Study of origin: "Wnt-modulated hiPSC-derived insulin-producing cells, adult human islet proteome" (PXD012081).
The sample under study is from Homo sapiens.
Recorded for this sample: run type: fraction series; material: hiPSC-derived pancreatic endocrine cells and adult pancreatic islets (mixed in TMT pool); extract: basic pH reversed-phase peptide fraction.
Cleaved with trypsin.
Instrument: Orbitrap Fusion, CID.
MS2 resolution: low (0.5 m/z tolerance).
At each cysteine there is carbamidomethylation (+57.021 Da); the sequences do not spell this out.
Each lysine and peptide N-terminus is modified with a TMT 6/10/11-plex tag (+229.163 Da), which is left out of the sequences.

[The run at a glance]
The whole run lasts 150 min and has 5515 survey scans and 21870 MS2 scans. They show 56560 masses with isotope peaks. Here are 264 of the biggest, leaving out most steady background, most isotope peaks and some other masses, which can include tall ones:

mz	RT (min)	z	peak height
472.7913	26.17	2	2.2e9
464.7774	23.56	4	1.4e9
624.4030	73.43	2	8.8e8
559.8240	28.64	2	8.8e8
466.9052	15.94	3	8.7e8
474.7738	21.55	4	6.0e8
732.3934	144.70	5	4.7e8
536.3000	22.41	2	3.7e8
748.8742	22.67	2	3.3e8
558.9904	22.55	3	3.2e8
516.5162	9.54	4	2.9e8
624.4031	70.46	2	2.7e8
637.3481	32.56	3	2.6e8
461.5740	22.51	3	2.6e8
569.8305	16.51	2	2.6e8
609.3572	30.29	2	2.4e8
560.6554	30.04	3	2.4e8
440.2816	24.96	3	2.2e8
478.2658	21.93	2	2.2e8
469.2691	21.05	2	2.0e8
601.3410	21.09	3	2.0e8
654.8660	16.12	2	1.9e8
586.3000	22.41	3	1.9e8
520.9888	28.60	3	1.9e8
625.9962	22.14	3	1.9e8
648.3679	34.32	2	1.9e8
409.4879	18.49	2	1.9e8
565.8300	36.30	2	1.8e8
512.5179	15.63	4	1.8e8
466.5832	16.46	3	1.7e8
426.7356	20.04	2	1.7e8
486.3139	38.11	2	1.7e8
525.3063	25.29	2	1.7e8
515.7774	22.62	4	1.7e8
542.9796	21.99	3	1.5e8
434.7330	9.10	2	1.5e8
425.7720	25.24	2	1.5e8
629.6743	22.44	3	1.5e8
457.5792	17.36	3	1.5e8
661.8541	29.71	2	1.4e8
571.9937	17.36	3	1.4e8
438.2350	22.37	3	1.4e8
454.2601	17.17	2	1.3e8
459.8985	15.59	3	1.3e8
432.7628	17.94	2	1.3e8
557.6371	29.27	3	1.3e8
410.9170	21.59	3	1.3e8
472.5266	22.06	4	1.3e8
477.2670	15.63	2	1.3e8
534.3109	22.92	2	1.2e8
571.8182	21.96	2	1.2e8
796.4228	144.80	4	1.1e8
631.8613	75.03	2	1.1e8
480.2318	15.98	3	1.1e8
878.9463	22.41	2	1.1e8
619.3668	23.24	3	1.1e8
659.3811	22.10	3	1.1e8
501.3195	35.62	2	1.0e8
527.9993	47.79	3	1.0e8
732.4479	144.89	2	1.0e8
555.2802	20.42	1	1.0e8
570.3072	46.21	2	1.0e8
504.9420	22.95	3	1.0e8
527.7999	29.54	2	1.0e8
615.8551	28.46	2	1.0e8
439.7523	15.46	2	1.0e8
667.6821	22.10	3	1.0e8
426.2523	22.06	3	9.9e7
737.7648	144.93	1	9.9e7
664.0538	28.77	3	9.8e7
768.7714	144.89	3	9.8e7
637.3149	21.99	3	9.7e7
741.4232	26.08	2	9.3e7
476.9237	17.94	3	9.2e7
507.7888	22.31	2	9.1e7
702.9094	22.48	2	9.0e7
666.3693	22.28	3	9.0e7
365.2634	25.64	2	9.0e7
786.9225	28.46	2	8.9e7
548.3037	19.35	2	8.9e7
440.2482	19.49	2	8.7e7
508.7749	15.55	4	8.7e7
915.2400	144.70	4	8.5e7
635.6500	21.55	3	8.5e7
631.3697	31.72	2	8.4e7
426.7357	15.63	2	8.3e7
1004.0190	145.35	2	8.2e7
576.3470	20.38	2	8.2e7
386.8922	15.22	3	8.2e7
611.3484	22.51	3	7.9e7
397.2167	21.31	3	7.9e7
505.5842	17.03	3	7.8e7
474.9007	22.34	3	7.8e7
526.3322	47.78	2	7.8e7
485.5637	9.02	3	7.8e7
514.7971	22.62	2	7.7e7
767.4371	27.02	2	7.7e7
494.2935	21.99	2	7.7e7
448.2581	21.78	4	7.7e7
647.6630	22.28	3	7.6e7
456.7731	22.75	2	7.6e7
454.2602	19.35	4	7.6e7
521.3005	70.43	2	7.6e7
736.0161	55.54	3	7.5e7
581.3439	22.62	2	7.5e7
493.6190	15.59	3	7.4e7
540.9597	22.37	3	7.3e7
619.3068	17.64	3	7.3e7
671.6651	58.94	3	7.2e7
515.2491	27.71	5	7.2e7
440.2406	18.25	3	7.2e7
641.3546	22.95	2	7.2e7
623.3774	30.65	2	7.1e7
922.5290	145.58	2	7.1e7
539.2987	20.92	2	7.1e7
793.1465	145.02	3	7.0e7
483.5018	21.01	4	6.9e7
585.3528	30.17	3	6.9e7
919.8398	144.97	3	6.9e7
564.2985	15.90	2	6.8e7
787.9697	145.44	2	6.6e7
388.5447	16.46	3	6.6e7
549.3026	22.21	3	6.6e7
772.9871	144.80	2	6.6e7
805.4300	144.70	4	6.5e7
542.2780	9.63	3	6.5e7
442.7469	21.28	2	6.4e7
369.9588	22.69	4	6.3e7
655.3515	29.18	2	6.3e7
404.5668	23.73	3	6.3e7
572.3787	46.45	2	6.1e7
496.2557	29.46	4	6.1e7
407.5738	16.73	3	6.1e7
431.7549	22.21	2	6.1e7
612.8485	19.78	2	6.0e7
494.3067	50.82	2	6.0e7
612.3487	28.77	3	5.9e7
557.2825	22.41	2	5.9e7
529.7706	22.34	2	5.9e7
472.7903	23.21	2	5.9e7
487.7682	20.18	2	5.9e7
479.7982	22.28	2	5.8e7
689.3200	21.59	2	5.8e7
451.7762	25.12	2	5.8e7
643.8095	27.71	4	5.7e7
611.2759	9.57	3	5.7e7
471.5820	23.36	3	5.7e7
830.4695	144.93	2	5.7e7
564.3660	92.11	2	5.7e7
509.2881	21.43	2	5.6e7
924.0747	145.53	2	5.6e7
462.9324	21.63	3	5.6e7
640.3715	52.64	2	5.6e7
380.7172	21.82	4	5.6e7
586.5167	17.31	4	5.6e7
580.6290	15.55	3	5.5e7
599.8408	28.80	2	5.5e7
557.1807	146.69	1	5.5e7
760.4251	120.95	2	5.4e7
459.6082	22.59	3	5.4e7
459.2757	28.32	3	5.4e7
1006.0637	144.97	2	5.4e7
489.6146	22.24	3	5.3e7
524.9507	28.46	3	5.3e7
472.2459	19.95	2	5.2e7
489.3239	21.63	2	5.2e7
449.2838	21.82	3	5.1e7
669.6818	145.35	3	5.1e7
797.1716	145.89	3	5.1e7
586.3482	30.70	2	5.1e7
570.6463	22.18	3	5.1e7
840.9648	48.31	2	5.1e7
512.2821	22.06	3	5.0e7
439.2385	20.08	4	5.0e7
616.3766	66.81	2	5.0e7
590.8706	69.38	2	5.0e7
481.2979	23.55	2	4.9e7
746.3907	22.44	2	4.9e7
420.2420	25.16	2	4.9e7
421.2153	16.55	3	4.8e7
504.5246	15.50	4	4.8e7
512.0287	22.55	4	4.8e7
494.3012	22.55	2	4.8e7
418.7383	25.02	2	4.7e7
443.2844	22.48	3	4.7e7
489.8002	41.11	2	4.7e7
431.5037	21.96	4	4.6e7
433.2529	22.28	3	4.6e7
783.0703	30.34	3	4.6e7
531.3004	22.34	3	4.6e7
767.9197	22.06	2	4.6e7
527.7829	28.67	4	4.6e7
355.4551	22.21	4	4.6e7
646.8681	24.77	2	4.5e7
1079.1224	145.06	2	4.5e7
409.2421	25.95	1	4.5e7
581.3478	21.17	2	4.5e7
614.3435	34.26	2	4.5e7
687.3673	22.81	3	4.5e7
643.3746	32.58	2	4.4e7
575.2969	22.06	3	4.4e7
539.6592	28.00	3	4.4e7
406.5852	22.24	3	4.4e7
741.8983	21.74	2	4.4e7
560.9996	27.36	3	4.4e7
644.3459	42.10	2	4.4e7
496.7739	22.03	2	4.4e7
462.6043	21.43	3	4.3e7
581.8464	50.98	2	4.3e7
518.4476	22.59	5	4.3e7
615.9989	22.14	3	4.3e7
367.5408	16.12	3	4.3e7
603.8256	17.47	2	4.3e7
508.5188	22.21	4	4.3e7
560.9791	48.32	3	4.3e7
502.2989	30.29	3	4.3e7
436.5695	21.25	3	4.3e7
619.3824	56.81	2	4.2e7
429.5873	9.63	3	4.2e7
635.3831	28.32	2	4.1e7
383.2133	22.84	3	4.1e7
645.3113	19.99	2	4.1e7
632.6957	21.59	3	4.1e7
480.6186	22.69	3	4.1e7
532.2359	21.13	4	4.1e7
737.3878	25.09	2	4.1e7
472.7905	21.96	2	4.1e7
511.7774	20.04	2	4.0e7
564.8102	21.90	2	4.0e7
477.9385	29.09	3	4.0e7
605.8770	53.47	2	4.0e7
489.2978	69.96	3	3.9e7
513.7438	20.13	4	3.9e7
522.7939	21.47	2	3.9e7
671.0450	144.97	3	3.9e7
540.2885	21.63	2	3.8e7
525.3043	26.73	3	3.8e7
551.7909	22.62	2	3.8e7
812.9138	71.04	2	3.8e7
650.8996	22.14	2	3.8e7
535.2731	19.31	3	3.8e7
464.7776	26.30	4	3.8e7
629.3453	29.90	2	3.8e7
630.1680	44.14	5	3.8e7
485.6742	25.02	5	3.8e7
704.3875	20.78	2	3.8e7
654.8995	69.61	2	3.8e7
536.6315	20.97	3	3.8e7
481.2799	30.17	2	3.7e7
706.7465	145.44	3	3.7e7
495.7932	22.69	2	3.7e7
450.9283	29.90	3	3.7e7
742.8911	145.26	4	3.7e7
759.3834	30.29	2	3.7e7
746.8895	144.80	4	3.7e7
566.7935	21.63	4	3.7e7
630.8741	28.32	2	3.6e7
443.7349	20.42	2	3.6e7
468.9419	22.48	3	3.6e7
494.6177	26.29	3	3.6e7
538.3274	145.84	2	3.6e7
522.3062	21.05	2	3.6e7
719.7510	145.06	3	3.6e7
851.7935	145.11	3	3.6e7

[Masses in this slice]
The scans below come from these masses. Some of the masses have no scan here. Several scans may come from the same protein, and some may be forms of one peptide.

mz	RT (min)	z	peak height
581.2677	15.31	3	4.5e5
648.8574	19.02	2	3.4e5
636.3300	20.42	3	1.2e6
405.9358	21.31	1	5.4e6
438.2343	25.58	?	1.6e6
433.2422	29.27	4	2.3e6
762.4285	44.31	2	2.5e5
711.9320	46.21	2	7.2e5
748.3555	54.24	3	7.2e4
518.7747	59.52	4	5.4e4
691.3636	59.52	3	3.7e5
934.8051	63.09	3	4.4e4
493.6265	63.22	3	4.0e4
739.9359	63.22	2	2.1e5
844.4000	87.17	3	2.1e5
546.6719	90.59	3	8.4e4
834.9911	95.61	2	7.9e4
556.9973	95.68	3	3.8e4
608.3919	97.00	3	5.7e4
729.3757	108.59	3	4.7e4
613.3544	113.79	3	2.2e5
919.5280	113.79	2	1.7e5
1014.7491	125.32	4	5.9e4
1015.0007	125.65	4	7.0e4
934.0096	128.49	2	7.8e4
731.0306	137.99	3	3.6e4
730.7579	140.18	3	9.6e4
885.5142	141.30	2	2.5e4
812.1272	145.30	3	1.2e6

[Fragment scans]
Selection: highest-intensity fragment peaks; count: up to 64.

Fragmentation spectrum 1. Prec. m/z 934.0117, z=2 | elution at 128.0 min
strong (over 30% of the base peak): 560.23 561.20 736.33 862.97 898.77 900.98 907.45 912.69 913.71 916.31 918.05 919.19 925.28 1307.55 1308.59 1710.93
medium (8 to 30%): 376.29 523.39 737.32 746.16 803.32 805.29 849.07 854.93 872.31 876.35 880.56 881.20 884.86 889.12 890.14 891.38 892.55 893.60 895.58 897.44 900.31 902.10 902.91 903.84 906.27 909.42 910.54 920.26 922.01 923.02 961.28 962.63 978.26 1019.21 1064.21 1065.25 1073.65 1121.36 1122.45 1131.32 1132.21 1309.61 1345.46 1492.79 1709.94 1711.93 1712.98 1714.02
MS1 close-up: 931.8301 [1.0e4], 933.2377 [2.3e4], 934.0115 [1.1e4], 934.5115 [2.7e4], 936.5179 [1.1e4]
Labelled peaks: y1 +K 376.29 | y2 +F 523.39 | y5 +GGV 736.33 | y7 +GL 906.27 | y10 +GSA 1121.36 | y11 +W 1307.55 | b3 +SQD 560.23 | b4 +W 746.16 | b5 +G 803.32 | b6 +S 890.14 | b7 +A 961.28 | b9 +GL 1131.32 | b6-H2O 872.31 | precursor-H2O^2+ 925.28 | b3 M+1 561.20 | y5 M+1 737.32
First choice: SQDWGSAGLGGVFK (99%)
Source protein: 3'-5' RNA helicase YTHDC2 (YTHDC2, Q9H6S0)

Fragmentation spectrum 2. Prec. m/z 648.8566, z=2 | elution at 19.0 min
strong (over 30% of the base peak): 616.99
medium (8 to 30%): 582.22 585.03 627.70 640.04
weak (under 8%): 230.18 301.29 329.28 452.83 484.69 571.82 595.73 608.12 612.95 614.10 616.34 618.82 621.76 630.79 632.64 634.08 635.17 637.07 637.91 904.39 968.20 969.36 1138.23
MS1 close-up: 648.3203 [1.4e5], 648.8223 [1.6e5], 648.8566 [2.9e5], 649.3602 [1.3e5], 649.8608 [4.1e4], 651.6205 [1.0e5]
Labelled peaks: y6^2+ 484.69 | b1 +V 329.28 | b6-NH3 904.39 | a1 301.29 | precursor-H2O^2+ 640.04
First choice: VPM[Oxidation]M[Oxidation]NSK (60%)
Source protein: Plasma protease C1 inhibitor (SERPING1, P05155), if the peptide is right

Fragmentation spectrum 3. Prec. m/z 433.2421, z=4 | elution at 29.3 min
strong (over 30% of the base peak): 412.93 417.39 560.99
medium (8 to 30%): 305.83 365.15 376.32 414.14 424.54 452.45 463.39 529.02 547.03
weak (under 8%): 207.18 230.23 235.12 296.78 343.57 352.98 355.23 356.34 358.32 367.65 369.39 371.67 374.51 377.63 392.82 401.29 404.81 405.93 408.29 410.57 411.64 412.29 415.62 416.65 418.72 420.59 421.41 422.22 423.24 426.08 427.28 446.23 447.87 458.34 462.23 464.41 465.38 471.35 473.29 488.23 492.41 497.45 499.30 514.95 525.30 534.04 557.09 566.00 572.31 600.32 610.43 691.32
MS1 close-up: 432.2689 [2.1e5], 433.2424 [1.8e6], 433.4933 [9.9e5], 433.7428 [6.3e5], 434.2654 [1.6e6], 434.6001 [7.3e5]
Labelled peaks: y1 +K 376.32 | y2 +S 463.39 | y3 +F 610.43 | y3^2+ 305.83 | y5^2+ +M[Oxidation]H 447.87 | y6^2+ +V 497.45 | y7^2+ +H 566.00 | b2 +QL 471.35 | b3 +E 600.32 | b7^2+ 560.99 | b9^3+ or y9-H2O^3+ 452.45 | y2 M+1 464.41
First choice: QLEHVM[Oxidation]HFSK (99%)
Source protein: Transcription intermediary factor 1-alpha (TRIM24, O15164)

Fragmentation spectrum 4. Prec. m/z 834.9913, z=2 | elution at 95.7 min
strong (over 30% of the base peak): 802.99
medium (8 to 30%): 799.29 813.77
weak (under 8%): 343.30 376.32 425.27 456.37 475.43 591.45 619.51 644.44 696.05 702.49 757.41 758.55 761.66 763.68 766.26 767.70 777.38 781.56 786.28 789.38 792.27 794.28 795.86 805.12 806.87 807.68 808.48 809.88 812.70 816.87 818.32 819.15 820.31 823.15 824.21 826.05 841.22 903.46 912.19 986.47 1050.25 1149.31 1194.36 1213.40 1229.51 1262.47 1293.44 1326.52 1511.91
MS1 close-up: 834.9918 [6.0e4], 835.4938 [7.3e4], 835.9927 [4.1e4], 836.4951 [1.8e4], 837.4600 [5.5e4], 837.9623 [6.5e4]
Labelled peaks: y1 +K 376.32 | y6 903.46 | b3 +ILY 619.51 | y5-NH3 799.29 | precursor-H2O^2+ 826.05
First choice: ILYM[Oxidation]SNNLVK (90%)
Source protein: Dynein axonemal light chain 1 (DNAL1, Q4LDG9)

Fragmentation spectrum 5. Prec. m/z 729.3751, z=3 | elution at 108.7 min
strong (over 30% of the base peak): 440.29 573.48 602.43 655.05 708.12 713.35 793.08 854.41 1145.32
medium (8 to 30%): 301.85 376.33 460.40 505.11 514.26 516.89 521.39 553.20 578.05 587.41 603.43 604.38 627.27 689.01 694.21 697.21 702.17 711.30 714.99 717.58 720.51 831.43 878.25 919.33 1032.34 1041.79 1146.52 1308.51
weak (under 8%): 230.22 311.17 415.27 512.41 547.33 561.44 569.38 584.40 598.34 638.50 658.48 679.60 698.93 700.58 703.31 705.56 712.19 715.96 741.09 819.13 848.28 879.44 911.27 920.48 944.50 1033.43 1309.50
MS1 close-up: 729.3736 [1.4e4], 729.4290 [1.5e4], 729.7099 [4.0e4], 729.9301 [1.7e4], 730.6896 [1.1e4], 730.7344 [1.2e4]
Labelled peaks: y1 +K 376.33 | y2 +E 505.11 | y3 +P 602.43 | y3^2+ 301.85 | y5 +M[Oxidation]E 878.25 | y6^2+ +Y 521.39 | y7^2+ +I 578.05 | b6 848.28 | b7 +A 919.33 | b7^2+ 460.40 | b8 +L 1032.34 | b8^2+ 516.89 | b9 +I 1145.32 | b9^2+ 573.48 | b10 +Y 1308.51 | b10^2+ 655.05 | b12^2+ +M[Oxidation]E 793.08 | y3-H2O 584.40 | y4-H2O 713.35 | y3 M+1 603.43 | y5 M+1 879.44 | b7 M+1 920.48 | b8 M+1 1033.43 | b9 M+1 1146.52 | b10 M+1 1309.50
First choice: M[Oxidation]IDAGDALIYM[Oxidation]EPEK (99%)
Source protein: Leucine--tRNA ligase, cytoplasmic (LARS1, Q9P2J5)

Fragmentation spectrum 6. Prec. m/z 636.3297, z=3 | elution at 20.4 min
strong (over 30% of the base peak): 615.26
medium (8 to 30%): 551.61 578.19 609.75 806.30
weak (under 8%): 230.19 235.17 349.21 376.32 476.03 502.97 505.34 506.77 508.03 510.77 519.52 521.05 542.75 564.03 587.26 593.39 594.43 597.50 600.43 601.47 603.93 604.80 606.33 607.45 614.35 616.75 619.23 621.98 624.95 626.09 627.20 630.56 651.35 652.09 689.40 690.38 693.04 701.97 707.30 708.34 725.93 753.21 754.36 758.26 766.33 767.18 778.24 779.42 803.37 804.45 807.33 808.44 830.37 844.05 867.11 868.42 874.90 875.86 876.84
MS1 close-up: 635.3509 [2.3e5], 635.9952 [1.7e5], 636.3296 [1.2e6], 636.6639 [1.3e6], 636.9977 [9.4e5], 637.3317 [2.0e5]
Labelled peaks: y1 +K 376.32 | y2 +E 505.34 | y3 +T 606.33 | y4 +M[Oxidation] 753.21 | y7^2+ +PHN 551.61 | b3 +YAE 593.39 | b4 +N 707.30 | b5 +V 806.30 | b8^2+ +PHN 578.19 | b9^2+ +M[Oxidation] 651.35 | b4-H2O 689.40 | b3 M+1 594.43 | y3 M+1 607.45 | b4-H2O M+1 690.38 | b4 M+1 708.34 | y4 M+1 754.36 | b5 M+1 807.33
First choice: YAENVPHNM[Oxidation]TEK (99%)
Source protein: General transcription factor IIH subunit 1 (GTF2H1, P32780)

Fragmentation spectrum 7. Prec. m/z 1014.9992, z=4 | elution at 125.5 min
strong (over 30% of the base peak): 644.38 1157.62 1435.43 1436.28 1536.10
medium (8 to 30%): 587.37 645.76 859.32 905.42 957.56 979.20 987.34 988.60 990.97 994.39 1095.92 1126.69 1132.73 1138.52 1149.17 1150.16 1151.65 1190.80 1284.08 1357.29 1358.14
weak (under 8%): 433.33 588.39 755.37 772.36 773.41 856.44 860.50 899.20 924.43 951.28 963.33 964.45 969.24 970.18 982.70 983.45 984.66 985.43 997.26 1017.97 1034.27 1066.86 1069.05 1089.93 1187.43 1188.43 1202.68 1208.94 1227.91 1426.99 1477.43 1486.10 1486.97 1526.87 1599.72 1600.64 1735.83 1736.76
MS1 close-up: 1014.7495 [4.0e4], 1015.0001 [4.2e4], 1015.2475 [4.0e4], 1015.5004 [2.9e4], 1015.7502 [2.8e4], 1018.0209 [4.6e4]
Labelled peaks: y2 +GK 433.33 | y4 +PG 587.37 | y5 +G 644.38 | y6 +Q 772.36 | y7 +S 859.32 | y8 +Q 987.34 | y10 +TV 1187.43 | b6 963.33 | b7 +A 1034.27 | b8 +D 1149.17 | b15^2+ 1069.05 | b16^2+ +D 1126.69 | b17^2+ +Q 1190.80 | b18^2+ +W 1284.08 | b19^2+ +M[Oxidation] 1357.29 | b21^2+ +GV 1435.43 | y6-NH3 755.37 | y4 M+1 588.39 | y7 M+1 860.50 | b8 M+1 1150.16 | y10 M+1 1188.43
First choice: IEFDNDADPTSESKEDQWM[Oxidation]GVTVQSQGPGGK isolated at M+1 (40%) or IEFDNDADPTSESKEDQ[Deamidated]WM[Oxidation]GVTVQSQGPGGK (35%) or IEFDNDADPTSESKEDQW[Oxidation]MGVTVQSQGPGGK isolated at M+1 (10%) or IEFDN[Deamidated]DADPTSESKEDQWM[Oxidation]GVTVQSQGPGGK (10%)
Source protein: Integrin alpha-6 (ITGA6, P23229)

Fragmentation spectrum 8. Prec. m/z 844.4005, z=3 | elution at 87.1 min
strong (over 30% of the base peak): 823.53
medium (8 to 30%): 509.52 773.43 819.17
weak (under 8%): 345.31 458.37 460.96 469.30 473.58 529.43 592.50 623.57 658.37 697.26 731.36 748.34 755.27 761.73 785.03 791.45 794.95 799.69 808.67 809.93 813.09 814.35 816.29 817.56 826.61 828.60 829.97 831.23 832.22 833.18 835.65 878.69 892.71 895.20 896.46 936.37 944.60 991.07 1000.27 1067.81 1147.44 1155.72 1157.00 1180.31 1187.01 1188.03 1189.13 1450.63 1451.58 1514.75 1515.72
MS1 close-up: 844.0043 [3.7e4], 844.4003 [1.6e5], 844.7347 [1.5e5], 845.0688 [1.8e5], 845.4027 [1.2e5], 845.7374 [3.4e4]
Labelled peaks: y7 895.20 | b8^2+ 509.52 | b10^2+ +VE 623.57 | b12^2+ +FE 761.73 | b13^2+ +D 819.17 | b16^2+ +FSQ 1000.27 | b6-NH3 828.60 | b16-H2O^2+ 991.07 | a6 817.56
First choice: SGFARPGDVEFEDFSQPM[Oxidation]NR (99%)
Source protein: Cdc42-interacting protein 4 (TRIP10, Q15642)

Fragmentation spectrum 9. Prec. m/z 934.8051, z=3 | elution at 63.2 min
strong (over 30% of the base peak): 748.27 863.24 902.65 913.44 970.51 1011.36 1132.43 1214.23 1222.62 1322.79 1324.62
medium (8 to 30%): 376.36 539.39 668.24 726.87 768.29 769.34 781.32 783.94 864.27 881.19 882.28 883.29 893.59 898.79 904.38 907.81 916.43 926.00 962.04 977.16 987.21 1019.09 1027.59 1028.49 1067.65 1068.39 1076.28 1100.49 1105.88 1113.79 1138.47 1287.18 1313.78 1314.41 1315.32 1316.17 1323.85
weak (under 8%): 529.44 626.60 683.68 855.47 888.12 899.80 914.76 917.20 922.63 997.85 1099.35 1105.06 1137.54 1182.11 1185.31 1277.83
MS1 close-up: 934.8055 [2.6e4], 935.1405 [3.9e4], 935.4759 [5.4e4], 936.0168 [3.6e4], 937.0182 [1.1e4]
Labelled peaks: y1 +K 376.36 | y2 +Y 539.39 | y3 +E 668.24 | y4 +L 781.32 | y5 +K 1138.47 | y6^2+ +L 626.60 | y7^2+ +N 683.68 | y8^2+ +S 726.87 | y9^2+ +N 783.94 | y11^2+ +VC 913.44 | y12^2+ +N 970.51 | y13^2+ +D 1028.49 | y17^2+ 1222.62 | b5 748.27 | b6 +D 863.24 | b7 +N 977.16 | b8 +V 1076.28 | b14^2+ 1011.36 | b15^2+ +L 1068.39 | b16^2+ +E 1132.43 | b17^2+ +Y 1214.23 | y13-H2O^2+ 1019.09 | y15-H2O^2+ 1105.06 | b6 M+1 864.27
First choice: EGCGDDNVCNSNLKLEYK (99%)
Source protein: Integrin alpha-6 (ITGA6, P23229)

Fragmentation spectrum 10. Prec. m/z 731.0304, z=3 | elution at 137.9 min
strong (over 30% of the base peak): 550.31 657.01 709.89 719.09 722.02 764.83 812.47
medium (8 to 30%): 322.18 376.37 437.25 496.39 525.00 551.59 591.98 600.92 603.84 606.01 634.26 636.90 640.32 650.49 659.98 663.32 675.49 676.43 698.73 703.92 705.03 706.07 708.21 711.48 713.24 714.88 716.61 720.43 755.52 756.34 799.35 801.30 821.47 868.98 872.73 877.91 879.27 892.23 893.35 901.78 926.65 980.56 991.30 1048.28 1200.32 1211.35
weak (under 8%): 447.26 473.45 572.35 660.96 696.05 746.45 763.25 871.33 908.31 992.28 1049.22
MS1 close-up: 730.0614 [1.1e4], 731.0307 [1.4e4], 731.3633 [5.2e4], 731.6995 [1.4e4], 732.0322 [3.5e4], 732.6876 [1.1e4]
Labelled peaks: y2 +M[Oxidation]R 322.18 | y3 +D 437.25 | y4 +L 550.31 | y5 +I 663.32 | y7 +DT 879.27 | y8 +T 980.56 | y9^2+ +Y 572.35 | y10^2+ +G 600.92 | y11^2+ +V 650.49 | b3 +QYL 634.26 | b4 +E 763.25 | b6 +EV 991.30 | b9^2+ +GYT 657.01 | b11^2+ +DT 764.83 | b12^2+ +I 821.47 | b13^2+ +L 877.91 | y15-H2O^2+ 908.31 | b12-H2O^2+ 812.47 | b13-H2O^2+ 868.98 | b14-H2O^2+ 926.65 | b6 M+1 992.28
First choice: QYLEEVGYTDTILDM[Oxidation]R (99%)
Source protein: Striatin-4 (STRN4, Q9NRL3)

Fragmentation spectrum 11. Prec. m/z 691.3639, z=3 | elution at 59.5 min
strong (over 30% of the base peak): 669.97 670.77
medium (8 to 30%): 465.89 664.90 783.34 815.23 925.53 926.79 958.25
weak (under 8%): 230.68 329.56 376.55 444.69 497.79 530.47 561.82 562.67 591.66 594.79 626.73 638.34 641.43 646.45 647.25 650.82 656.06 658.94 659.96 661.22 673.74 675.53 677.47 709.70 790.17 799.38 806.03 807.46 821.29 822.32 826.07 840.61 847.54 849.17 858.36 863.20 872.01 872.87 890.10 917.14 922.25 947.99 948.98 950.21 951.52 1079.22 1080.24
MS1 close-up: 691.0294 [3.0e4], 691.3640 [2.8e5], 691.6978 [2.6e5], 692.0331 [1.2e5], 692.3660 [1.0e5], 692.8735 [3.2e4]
Labelled peaks: y11^2+ 815.23 | b5 821.29 | b6 +E 950.21 | b7 +E 1079.22 | b5 M+1 822.32 | b7 M+1 1080.24
First choice: VDFTEEEISNM[Oxidation]RK (90%)
Source protein: Ras GTPase-activating-like protein IQGAP2 (IQGAP2, Q13576)

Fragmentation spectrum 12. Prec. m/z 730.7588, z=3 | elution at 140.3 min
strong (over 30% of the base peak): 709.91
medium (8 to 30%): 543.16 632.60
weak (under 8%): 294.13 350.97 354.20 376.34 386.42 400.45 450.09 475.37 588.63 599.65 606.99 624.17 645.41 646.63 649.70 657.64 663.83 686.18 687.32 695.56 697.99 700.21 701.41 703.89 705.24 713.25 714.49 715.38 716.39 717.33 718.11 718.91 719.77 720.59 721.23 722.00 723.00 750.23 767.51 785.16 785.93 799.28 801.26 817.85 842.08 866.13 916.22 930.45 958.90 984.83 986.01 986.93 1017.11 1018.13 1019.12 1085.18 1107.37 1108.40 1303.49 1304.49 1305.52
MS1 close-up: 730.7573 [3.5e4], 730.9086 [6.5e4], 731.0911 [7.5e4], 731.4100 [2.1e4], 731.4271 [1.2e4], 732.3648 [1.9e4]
Labelled peaks: y6 750.23 | b2^2+ +KL 350.97 | b3^2+ +V 400.45 | b4^2+ +V 450.09 | b6^2+ +GE 543.16 | b7^2+ +L 599.65 | b9^2+ +QD 721.23
First choice: KLVVGELQDELM[Oxidation]SVR (90%)
Source protein: EVI5-like protein (EVI5L, Q96CN4)

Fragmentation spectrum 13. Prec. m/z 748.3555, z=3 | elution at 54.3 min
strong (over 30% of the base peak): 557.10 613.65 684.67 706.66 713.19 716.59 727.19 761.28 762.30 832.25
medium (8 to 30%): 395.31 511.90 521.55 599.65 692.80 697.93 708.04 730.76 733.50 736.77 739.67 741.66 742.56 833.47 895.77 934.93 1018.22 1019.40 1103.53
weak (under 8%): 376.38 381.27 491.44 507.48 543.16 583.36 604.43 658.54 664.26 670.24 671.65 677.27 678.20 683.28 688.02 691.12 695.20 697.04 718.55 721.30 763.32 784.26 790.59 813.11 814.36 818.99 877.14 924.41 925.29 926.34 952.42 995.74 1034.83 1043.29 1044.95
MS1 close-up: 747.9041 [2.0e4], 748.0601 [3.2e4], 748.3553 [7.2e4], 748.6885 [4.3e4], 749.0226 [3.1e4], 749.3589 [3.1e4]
Labelled peaks: y3 +GYR 395.31 | y6 +GPD 664.26 | y7 +P 761.28 | y8 +A 832.25 | y9 +W 1018.22 | y13^2+ 730.76 | b3 +ESH 583.36 | b4 +S 670.24 | b5 +G 727.19 | b6 +G 784.26 | b8^2+ +PC 521.55 | b9^2+ +A 557.10 | b10^2+ +L 613.65 | b11^2+ +W 706.66 | b12^2+ +A 741.66 | b14^2+ +PG 818.99 | b18^2+ 1034.83 | y7 M+1 762.30
First choice: ESHSGGPCALWAPGPDGYR (99%)
Source protein: Zinc finger protein 516 (ZNF516, Q92618)

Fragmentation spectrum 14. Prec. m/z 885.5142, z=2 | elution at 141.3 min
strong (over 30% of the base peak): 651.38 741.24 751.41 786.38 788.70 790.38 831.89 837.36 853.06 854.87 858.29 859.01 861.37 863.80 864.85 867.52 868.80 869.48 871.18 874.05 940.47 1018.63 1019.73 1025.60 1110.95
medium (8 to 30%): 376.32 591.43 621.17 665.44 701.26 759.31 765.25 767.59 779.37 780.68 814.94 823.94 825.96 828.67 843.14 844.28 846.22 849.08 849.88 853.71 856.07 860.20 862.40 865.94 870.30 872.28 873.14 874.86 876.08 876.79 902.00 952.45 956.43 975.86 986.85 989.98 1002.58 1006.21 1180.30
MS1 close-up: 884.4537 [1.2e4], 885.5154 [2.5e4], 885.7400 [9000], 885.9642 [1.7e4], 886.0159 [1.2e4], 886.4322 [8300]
Labelled peaks: y1 +K 376.32 | y5 790.38 | b5 867.52 | precursor-H2O^2+ 876.79
First choice: QQSFFLAETLK (90%)
Source protein: Mannosyl-oligosaccharide 1,2-alpha-mannosidase IA (MAN1A1, P33908) (or a close relative)

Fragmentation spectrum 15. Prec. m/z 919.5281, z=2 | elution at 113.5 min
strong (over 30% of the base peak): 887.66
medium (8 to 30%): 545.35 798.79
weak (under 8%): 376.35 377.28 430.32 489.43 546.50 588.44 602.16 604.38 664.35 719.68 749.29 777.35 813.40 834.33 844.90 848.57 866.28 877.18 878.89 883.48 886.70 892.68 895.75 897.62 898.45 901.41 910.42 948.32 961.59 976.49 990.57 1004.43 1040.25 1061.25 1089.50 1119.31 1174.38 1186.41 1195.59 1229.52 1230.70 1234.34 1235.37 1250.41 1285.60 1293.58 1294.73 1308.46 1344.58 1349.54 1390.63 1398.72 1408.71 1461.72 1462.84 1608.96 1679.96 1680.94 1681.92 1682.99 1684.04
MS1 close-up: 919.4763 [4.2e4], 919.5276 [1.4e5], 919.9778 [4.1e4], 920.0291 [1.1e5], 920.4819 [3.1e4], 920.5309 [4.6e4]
Labelled peaks: y1 +K 376.35 | y2 +I 489.43 | y3 +V 588.44 | y5 +PI 798.79 | y6 +Y 961.59 | b3 +SID 545.35 | b11 1462.84 | y1 M+1 377.28 | b3 M+1 546.50
First choice: SIDGM[Oxidation]QYPIVIK (99%)
Source protein: L-2-hydroxyglutarate dehydrogenase, mitochondrial (L2HGDH, Q9H9P8)

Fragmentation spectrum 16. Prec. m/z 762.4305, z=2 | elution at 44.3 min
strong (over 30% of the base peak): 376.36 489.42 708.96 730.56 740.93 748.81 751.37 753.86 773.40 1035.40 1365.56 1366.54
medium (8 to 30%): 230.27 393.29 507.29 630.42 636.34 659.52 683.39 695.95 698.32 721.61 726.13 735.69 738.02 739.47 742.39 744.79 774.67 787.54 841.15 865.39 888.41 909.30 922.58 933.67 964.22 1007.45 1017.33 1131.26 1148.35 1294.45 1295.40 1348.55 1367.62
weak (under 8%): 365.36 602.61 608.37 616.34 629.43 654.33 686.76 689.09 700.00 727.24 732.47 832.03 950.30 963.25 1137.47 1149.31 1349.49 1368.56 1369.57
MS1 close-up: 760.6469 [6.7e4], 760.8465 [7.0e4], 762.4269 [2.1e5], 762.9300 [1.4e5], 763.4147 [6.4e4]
Labelled peaks: y1 +K 376.36 | y2 +I 489.42 | y3 +I 602.61 | y4 +G 659.52 | y5 +N 773.40 | y6 +D 888.41 | b1 +Y 393.29 | b2 +N 507.29 | b3 +E 636.34 | b4 +D 751.37 | b5 +N 865.39 | b6 +G 922.58 | b7 +I 1035.40 | b8 +I 1148.35 | a1 365.36 | a3 608.37 | b7-H2O or y7 1017.33 | precursor-H2O^2+ 753.86 | b8 M+1 1149.31
First choice: YNEDNGIIK (99%)
Source protein: Large ribosomal subunit protein uL4 (RPL4, P36578)

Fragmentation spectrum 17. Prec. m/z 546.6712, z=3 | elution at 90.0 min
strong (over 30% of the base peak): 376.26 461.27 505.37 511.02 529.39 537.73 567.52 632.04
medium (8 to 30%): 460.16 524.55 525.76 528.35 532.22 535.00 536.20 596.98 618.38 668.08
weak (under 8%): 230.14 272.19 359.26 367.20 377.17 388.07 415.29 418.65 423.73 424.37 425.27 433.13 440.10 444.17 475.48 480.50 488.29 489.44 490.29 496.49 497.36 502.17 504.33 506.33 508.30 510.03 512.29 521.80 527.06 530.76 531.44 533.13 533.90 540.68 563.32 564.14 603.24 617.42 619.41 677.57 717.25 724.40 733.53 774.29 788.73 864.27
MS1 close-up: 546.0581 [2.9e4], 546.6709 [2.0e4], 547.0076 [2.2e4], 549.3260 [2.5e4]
Labelled peaks: y1 +K 376.26 | y2 +E 505.37 | y3 +L 618.38 | b1 +H 367.20 | b7^2+ 461.27 | b8^2+ +V 511.02 | b9^2+ +L 567.52 | b10^2+ +E 632.04 | y1 M+1 377.17 | y2 M+1 506.33 | y3 M+1 619.41
First choice: HPSLSIGVLEK (99%)
Source protein: L-2-hydroxyglutarate dehydrogenase, mitochondrial (L2HGDH, Q9H9P8)

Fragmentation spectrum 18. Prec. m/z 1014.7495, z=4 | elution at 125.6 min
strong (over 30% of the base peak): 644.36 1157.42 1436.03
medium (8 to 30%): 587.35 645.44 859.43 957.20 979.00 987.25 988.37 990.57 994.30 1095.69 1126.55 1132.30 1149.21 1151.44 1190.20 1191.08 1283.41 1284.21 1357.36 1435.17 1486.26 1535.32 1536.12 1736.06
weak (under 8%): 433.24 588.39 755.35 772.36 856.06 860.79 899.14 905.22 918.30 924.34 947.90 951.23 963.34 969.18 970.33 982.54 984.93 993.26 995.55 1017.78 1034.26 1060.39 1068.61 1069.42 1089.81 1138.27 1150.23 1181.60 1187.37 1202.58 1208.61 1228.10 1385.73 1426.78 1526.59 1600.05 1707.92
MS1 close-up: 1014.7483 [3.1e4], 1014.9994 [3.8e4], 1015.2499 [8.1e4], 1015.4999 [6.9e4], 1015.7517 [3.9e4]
Labelled peaks: y2 +GK 433.24 | y4 +PG 587.35 | y5 +G 644.36 | y6 +Q 772.36 | y7 +S 859.43 | b6 963.34 | b16^2+ 1126.55 | b18^2+ +QW 1283.41 | b19^2+ +M[Oxidation] 1357.36 | b20^2+ +G 1385.73 | b21^2+ +V 1435.17 | b23^2+ +TV 1535.32 | y6-NH3 755.35 | y9-H2O 1068.61 | b17-H2O^2+ 1181.60 | y4 M+1 588.39 | y5 M+1 645.44
First choice: IEFDNDADPTSESKEDQWM[Oxidation]GVTVQSQGPGGK (99%)
Source protein: Integrin alpha-6 (ITGA6, P23229)

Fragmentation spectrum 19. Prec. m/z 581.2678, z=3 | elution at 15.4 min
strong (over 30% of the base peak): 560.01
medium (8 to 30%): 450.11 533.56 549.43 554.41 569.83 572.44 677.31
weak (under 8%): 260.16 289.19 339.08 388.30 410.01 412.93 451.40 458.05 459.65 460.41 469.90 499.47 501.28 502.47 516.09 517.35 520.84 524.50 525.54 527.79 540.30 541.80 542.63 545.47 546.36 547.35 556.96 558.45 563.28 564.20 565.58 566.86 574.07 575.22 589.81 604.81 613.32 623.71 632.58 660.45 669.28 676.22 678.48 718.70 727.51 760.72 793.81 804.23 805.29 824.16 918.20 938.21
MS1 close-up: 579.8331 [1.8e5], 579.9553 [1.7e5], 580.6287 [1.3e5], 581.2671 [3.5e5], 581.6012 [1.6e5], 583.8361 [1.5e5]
Labelled peaks: y2 +NR 289.19 | y3 +V 388.30 | y4 +E 517.35 | y5 +C 677.31 | y6^2+ +M[Oxidation] 412.93 | y7^2+ +N 469.90 | b3 +M[Oxidation]GI 547.35 | b10^2+ 727.51 | b7^2+ or y8^2+ 533.56 | y5 M+1 678.48
First choice: M[Oxidation]GIEQNM[Oxidation]CEVNR (99%)
Source protein: Serine-protein kinase ATM (ATM, Q13315)

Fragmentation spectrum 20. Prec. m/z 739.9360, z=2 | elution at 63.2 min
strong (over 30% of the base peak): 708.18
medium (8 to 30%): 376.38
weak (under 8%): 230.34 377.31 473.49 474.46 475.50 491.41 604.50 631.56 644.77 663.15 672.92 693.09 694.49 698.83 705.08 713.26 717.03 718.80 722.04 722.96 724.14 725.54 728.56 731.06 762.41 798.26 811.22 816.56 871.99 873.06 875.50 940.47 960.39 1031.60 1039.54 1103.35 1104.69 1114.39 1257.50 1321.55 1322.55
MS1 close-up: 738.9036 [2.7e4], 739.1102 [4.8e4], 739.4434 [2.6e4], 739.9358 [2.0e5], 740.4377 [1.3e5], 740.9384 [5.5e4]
Labelled peaks: y1 +K 376.38 | y8 1031.60 | b9 1103.35 | precursor-H2O^2+ 731.06 | y1 M+1 377.31
First choice: AM[Oxidation]AGSVLLDK (90%)
Source protein: Cytoplasmic FMR1-interacting protein 2 (CYFIP2, Q96F07)

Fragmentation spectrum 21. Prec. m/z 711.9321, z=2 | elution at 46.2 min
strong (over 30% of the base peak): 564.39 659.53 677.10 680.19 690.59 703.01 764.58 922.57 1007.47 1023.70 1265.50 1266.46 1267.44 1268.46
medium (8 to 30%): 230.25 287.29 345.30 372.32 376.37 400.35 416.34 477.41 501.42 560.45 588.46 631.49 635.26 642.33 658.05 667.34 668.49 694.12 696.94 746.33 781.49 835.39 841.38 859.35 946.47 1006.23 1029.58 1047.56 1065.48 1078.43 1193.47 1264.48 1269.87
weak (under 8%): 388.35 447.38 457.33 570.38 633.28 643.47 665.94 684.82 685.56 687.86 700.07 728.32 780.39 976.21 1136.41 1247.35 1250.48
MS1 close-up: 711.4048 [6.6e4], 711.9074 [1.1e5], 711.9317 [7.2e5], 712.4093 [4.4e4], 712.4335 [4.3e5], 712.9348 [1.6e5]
Labelled peaks: y1 +K 376.37 | y2 +T 477.41 | y3 +S 564.39 | y5 +SL 764.58 | y7 +SA 922.57 | y8 +T 1023.70 | b1 +G 287.29 | b2 +L 400.35 | b3 +T 501.42 | b4 +S 588.46 | b5 +A 659.53 | b8 +SLS 946.47 | b9 +T 1047.56 | b4-H2O 570.38 | b9-H2O 1029.58 | a2 372.32 | a4 560.45 | a5 631.49 | precursor-H2O^2+ 703.01
First choice: GLTSASLSTK (99%)
Source protein: Pituitary homeobox 2 (PITX2, Q99697)

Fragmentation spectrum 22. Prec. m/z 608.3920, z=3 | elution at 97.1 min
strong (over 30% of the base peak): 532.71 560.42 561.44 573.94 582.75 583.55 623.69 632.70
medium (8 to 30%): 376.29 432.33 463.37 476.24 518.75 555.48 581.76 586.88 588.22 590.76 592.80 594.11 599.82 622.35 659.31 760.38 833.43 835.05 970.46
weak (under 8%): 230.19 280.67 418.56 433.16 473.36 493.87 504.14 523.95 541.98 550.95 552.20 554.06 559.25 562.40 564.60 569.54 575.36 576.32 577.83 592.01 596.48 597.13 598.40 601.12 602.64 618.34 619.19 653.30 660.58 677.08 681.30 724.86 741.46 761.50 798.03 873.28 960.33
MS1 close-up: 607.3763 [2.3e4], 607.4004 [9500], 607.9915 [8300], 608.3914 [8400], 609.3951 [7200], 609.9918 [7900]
Labelled peaks: y1 +K 376.29 | y2 +S 463.37 | y3 +P 560.42 | y4 +V 659.31 | y5 +T 760.38 | b3^2+ +KYI 432.33 | b4^2+ +S 476.24 | b5^2+ +I 532.71 | b6^2+ +T 582.75 | b7^2+ +V 632.70 | b6-H2O^2+ 573.94 | b7-H2O^2+ 623.69 | y3 M+1 561.44 | y5 M+1 761.50
First choice: KYISITVPSK (99%)
Source protein: Adenosine 3'-phospho 5'-phosphosulfate transporter 2 (SLC35B3, Q9H1N7)

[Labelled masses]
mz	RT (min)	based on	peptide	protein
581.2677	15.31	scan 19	M[Oxidation]GIEQNM[Oxidation]CEVNR	ATM
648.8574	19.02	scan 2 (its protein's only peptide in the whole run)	VPM[Oxidation]M[Oxidation]NSK (uncertain)	SERPING1, if the peptide is right (rests on one peptide)
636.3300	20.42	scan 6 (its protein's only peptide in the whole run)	YAENVPHNM[Oxidation]TEK	GTF2H1 (rests on one peptide)
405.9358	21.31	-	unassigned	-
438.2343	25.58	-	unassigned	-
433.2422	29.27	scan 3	QLEHVM[Oxidation]HFSK	TRIM24
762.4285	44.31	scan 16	YNEDNGIIK	RPL4
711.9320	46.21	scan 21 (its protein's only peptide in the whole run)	GLTSASLSTK	PITX2 (rests on one peptide)
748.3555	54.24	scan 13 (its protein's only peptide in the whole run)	ESHSGGPCALWAPGPDGYR	ZNF516 (rests on one peptide)
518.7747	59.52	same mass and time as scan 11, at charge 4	VDFTEEEISNM[Oxidation]RK	IQGAP2
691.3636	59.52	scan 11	VDFTEEEISNM[Oxidation]RK	IQGAP2
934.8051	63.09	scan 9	EGCGDDNVCNSNLKLEYK	ITGA6
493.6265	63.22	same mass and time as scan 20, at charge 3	AM[Oxidation]AGSVLLDK	CYFIP2
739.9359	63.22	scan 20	AM[Oxidation]AGSVLLDK	CYFIP2
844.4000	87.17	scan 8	SGFARPGDVEFEDFSQPM[Oxidation]NR	TRIP10
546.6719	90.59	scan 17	HPSLSIGVLEK	L2HGDH
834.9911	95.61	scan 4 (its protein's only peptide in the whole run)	ILYM[Oxidation]SNNLVK	DNAL1 (rests on one peptide)
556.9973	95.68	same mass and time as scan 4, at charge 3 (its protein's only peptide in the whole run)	ILYM[Oxidation]SNNLVK	DNAL1 (rests on one peptide)
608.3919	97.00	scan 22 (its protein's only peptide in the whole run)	KYISITVPSK	SLC35B3 (rests on one peptide)
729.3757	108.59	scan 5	M[Oxidation]IDAGDALIYM[Oxidation]EPEK	LARS1
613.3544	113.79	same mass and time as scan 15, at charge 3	SIDGM[Oxidation]QYPIVIK	L2HGDH
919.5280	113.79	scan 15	SIDGM[Oxidation]QYPIVIK	L2HGDH
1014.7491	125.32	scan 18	IEFDNDADPTSESKEDQWM[Oxidation]GVTVQSQGPGGK	ITGA6
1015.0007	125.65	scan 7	IEFDNDADPTSESKEDQWM[Oxidation]GVTVQSQGPGGK isolated at M+1 (modification uncertain)	ITGA6
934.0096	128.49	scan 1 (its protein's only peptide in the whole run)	SQDWGSAGLGGVFK	YTHDC2 (rests on one peptide)
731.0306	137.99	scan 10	QYLEEVGYTDTILDM[Oxidation]R	STRN4
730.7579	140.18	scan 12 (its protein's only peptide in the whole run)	KLVVGELQDELM[Oxidation]SVR	EVI5L (rests on one peptide)
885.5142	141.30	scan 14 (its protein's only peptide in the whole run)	QQSFFLAETLK	MAN1A1 (or a close relative) (rests on one peptide)
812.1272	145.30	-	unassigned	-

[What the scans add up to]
- Scans 7, 9 and 18: 2 peptides of Integrin alpha-6 (ITGA6, P23229). These scans cover residues 97-127 and 663-680 of its 1130 residues.
- Scans 15 and 17: 2 peptides of L-2-hydroxyglutarate dehydrogenase, mitochondrial (L2HGDH, Q9H9P8). These scans cover residues 71-81 and 232-243 of its 463 residues.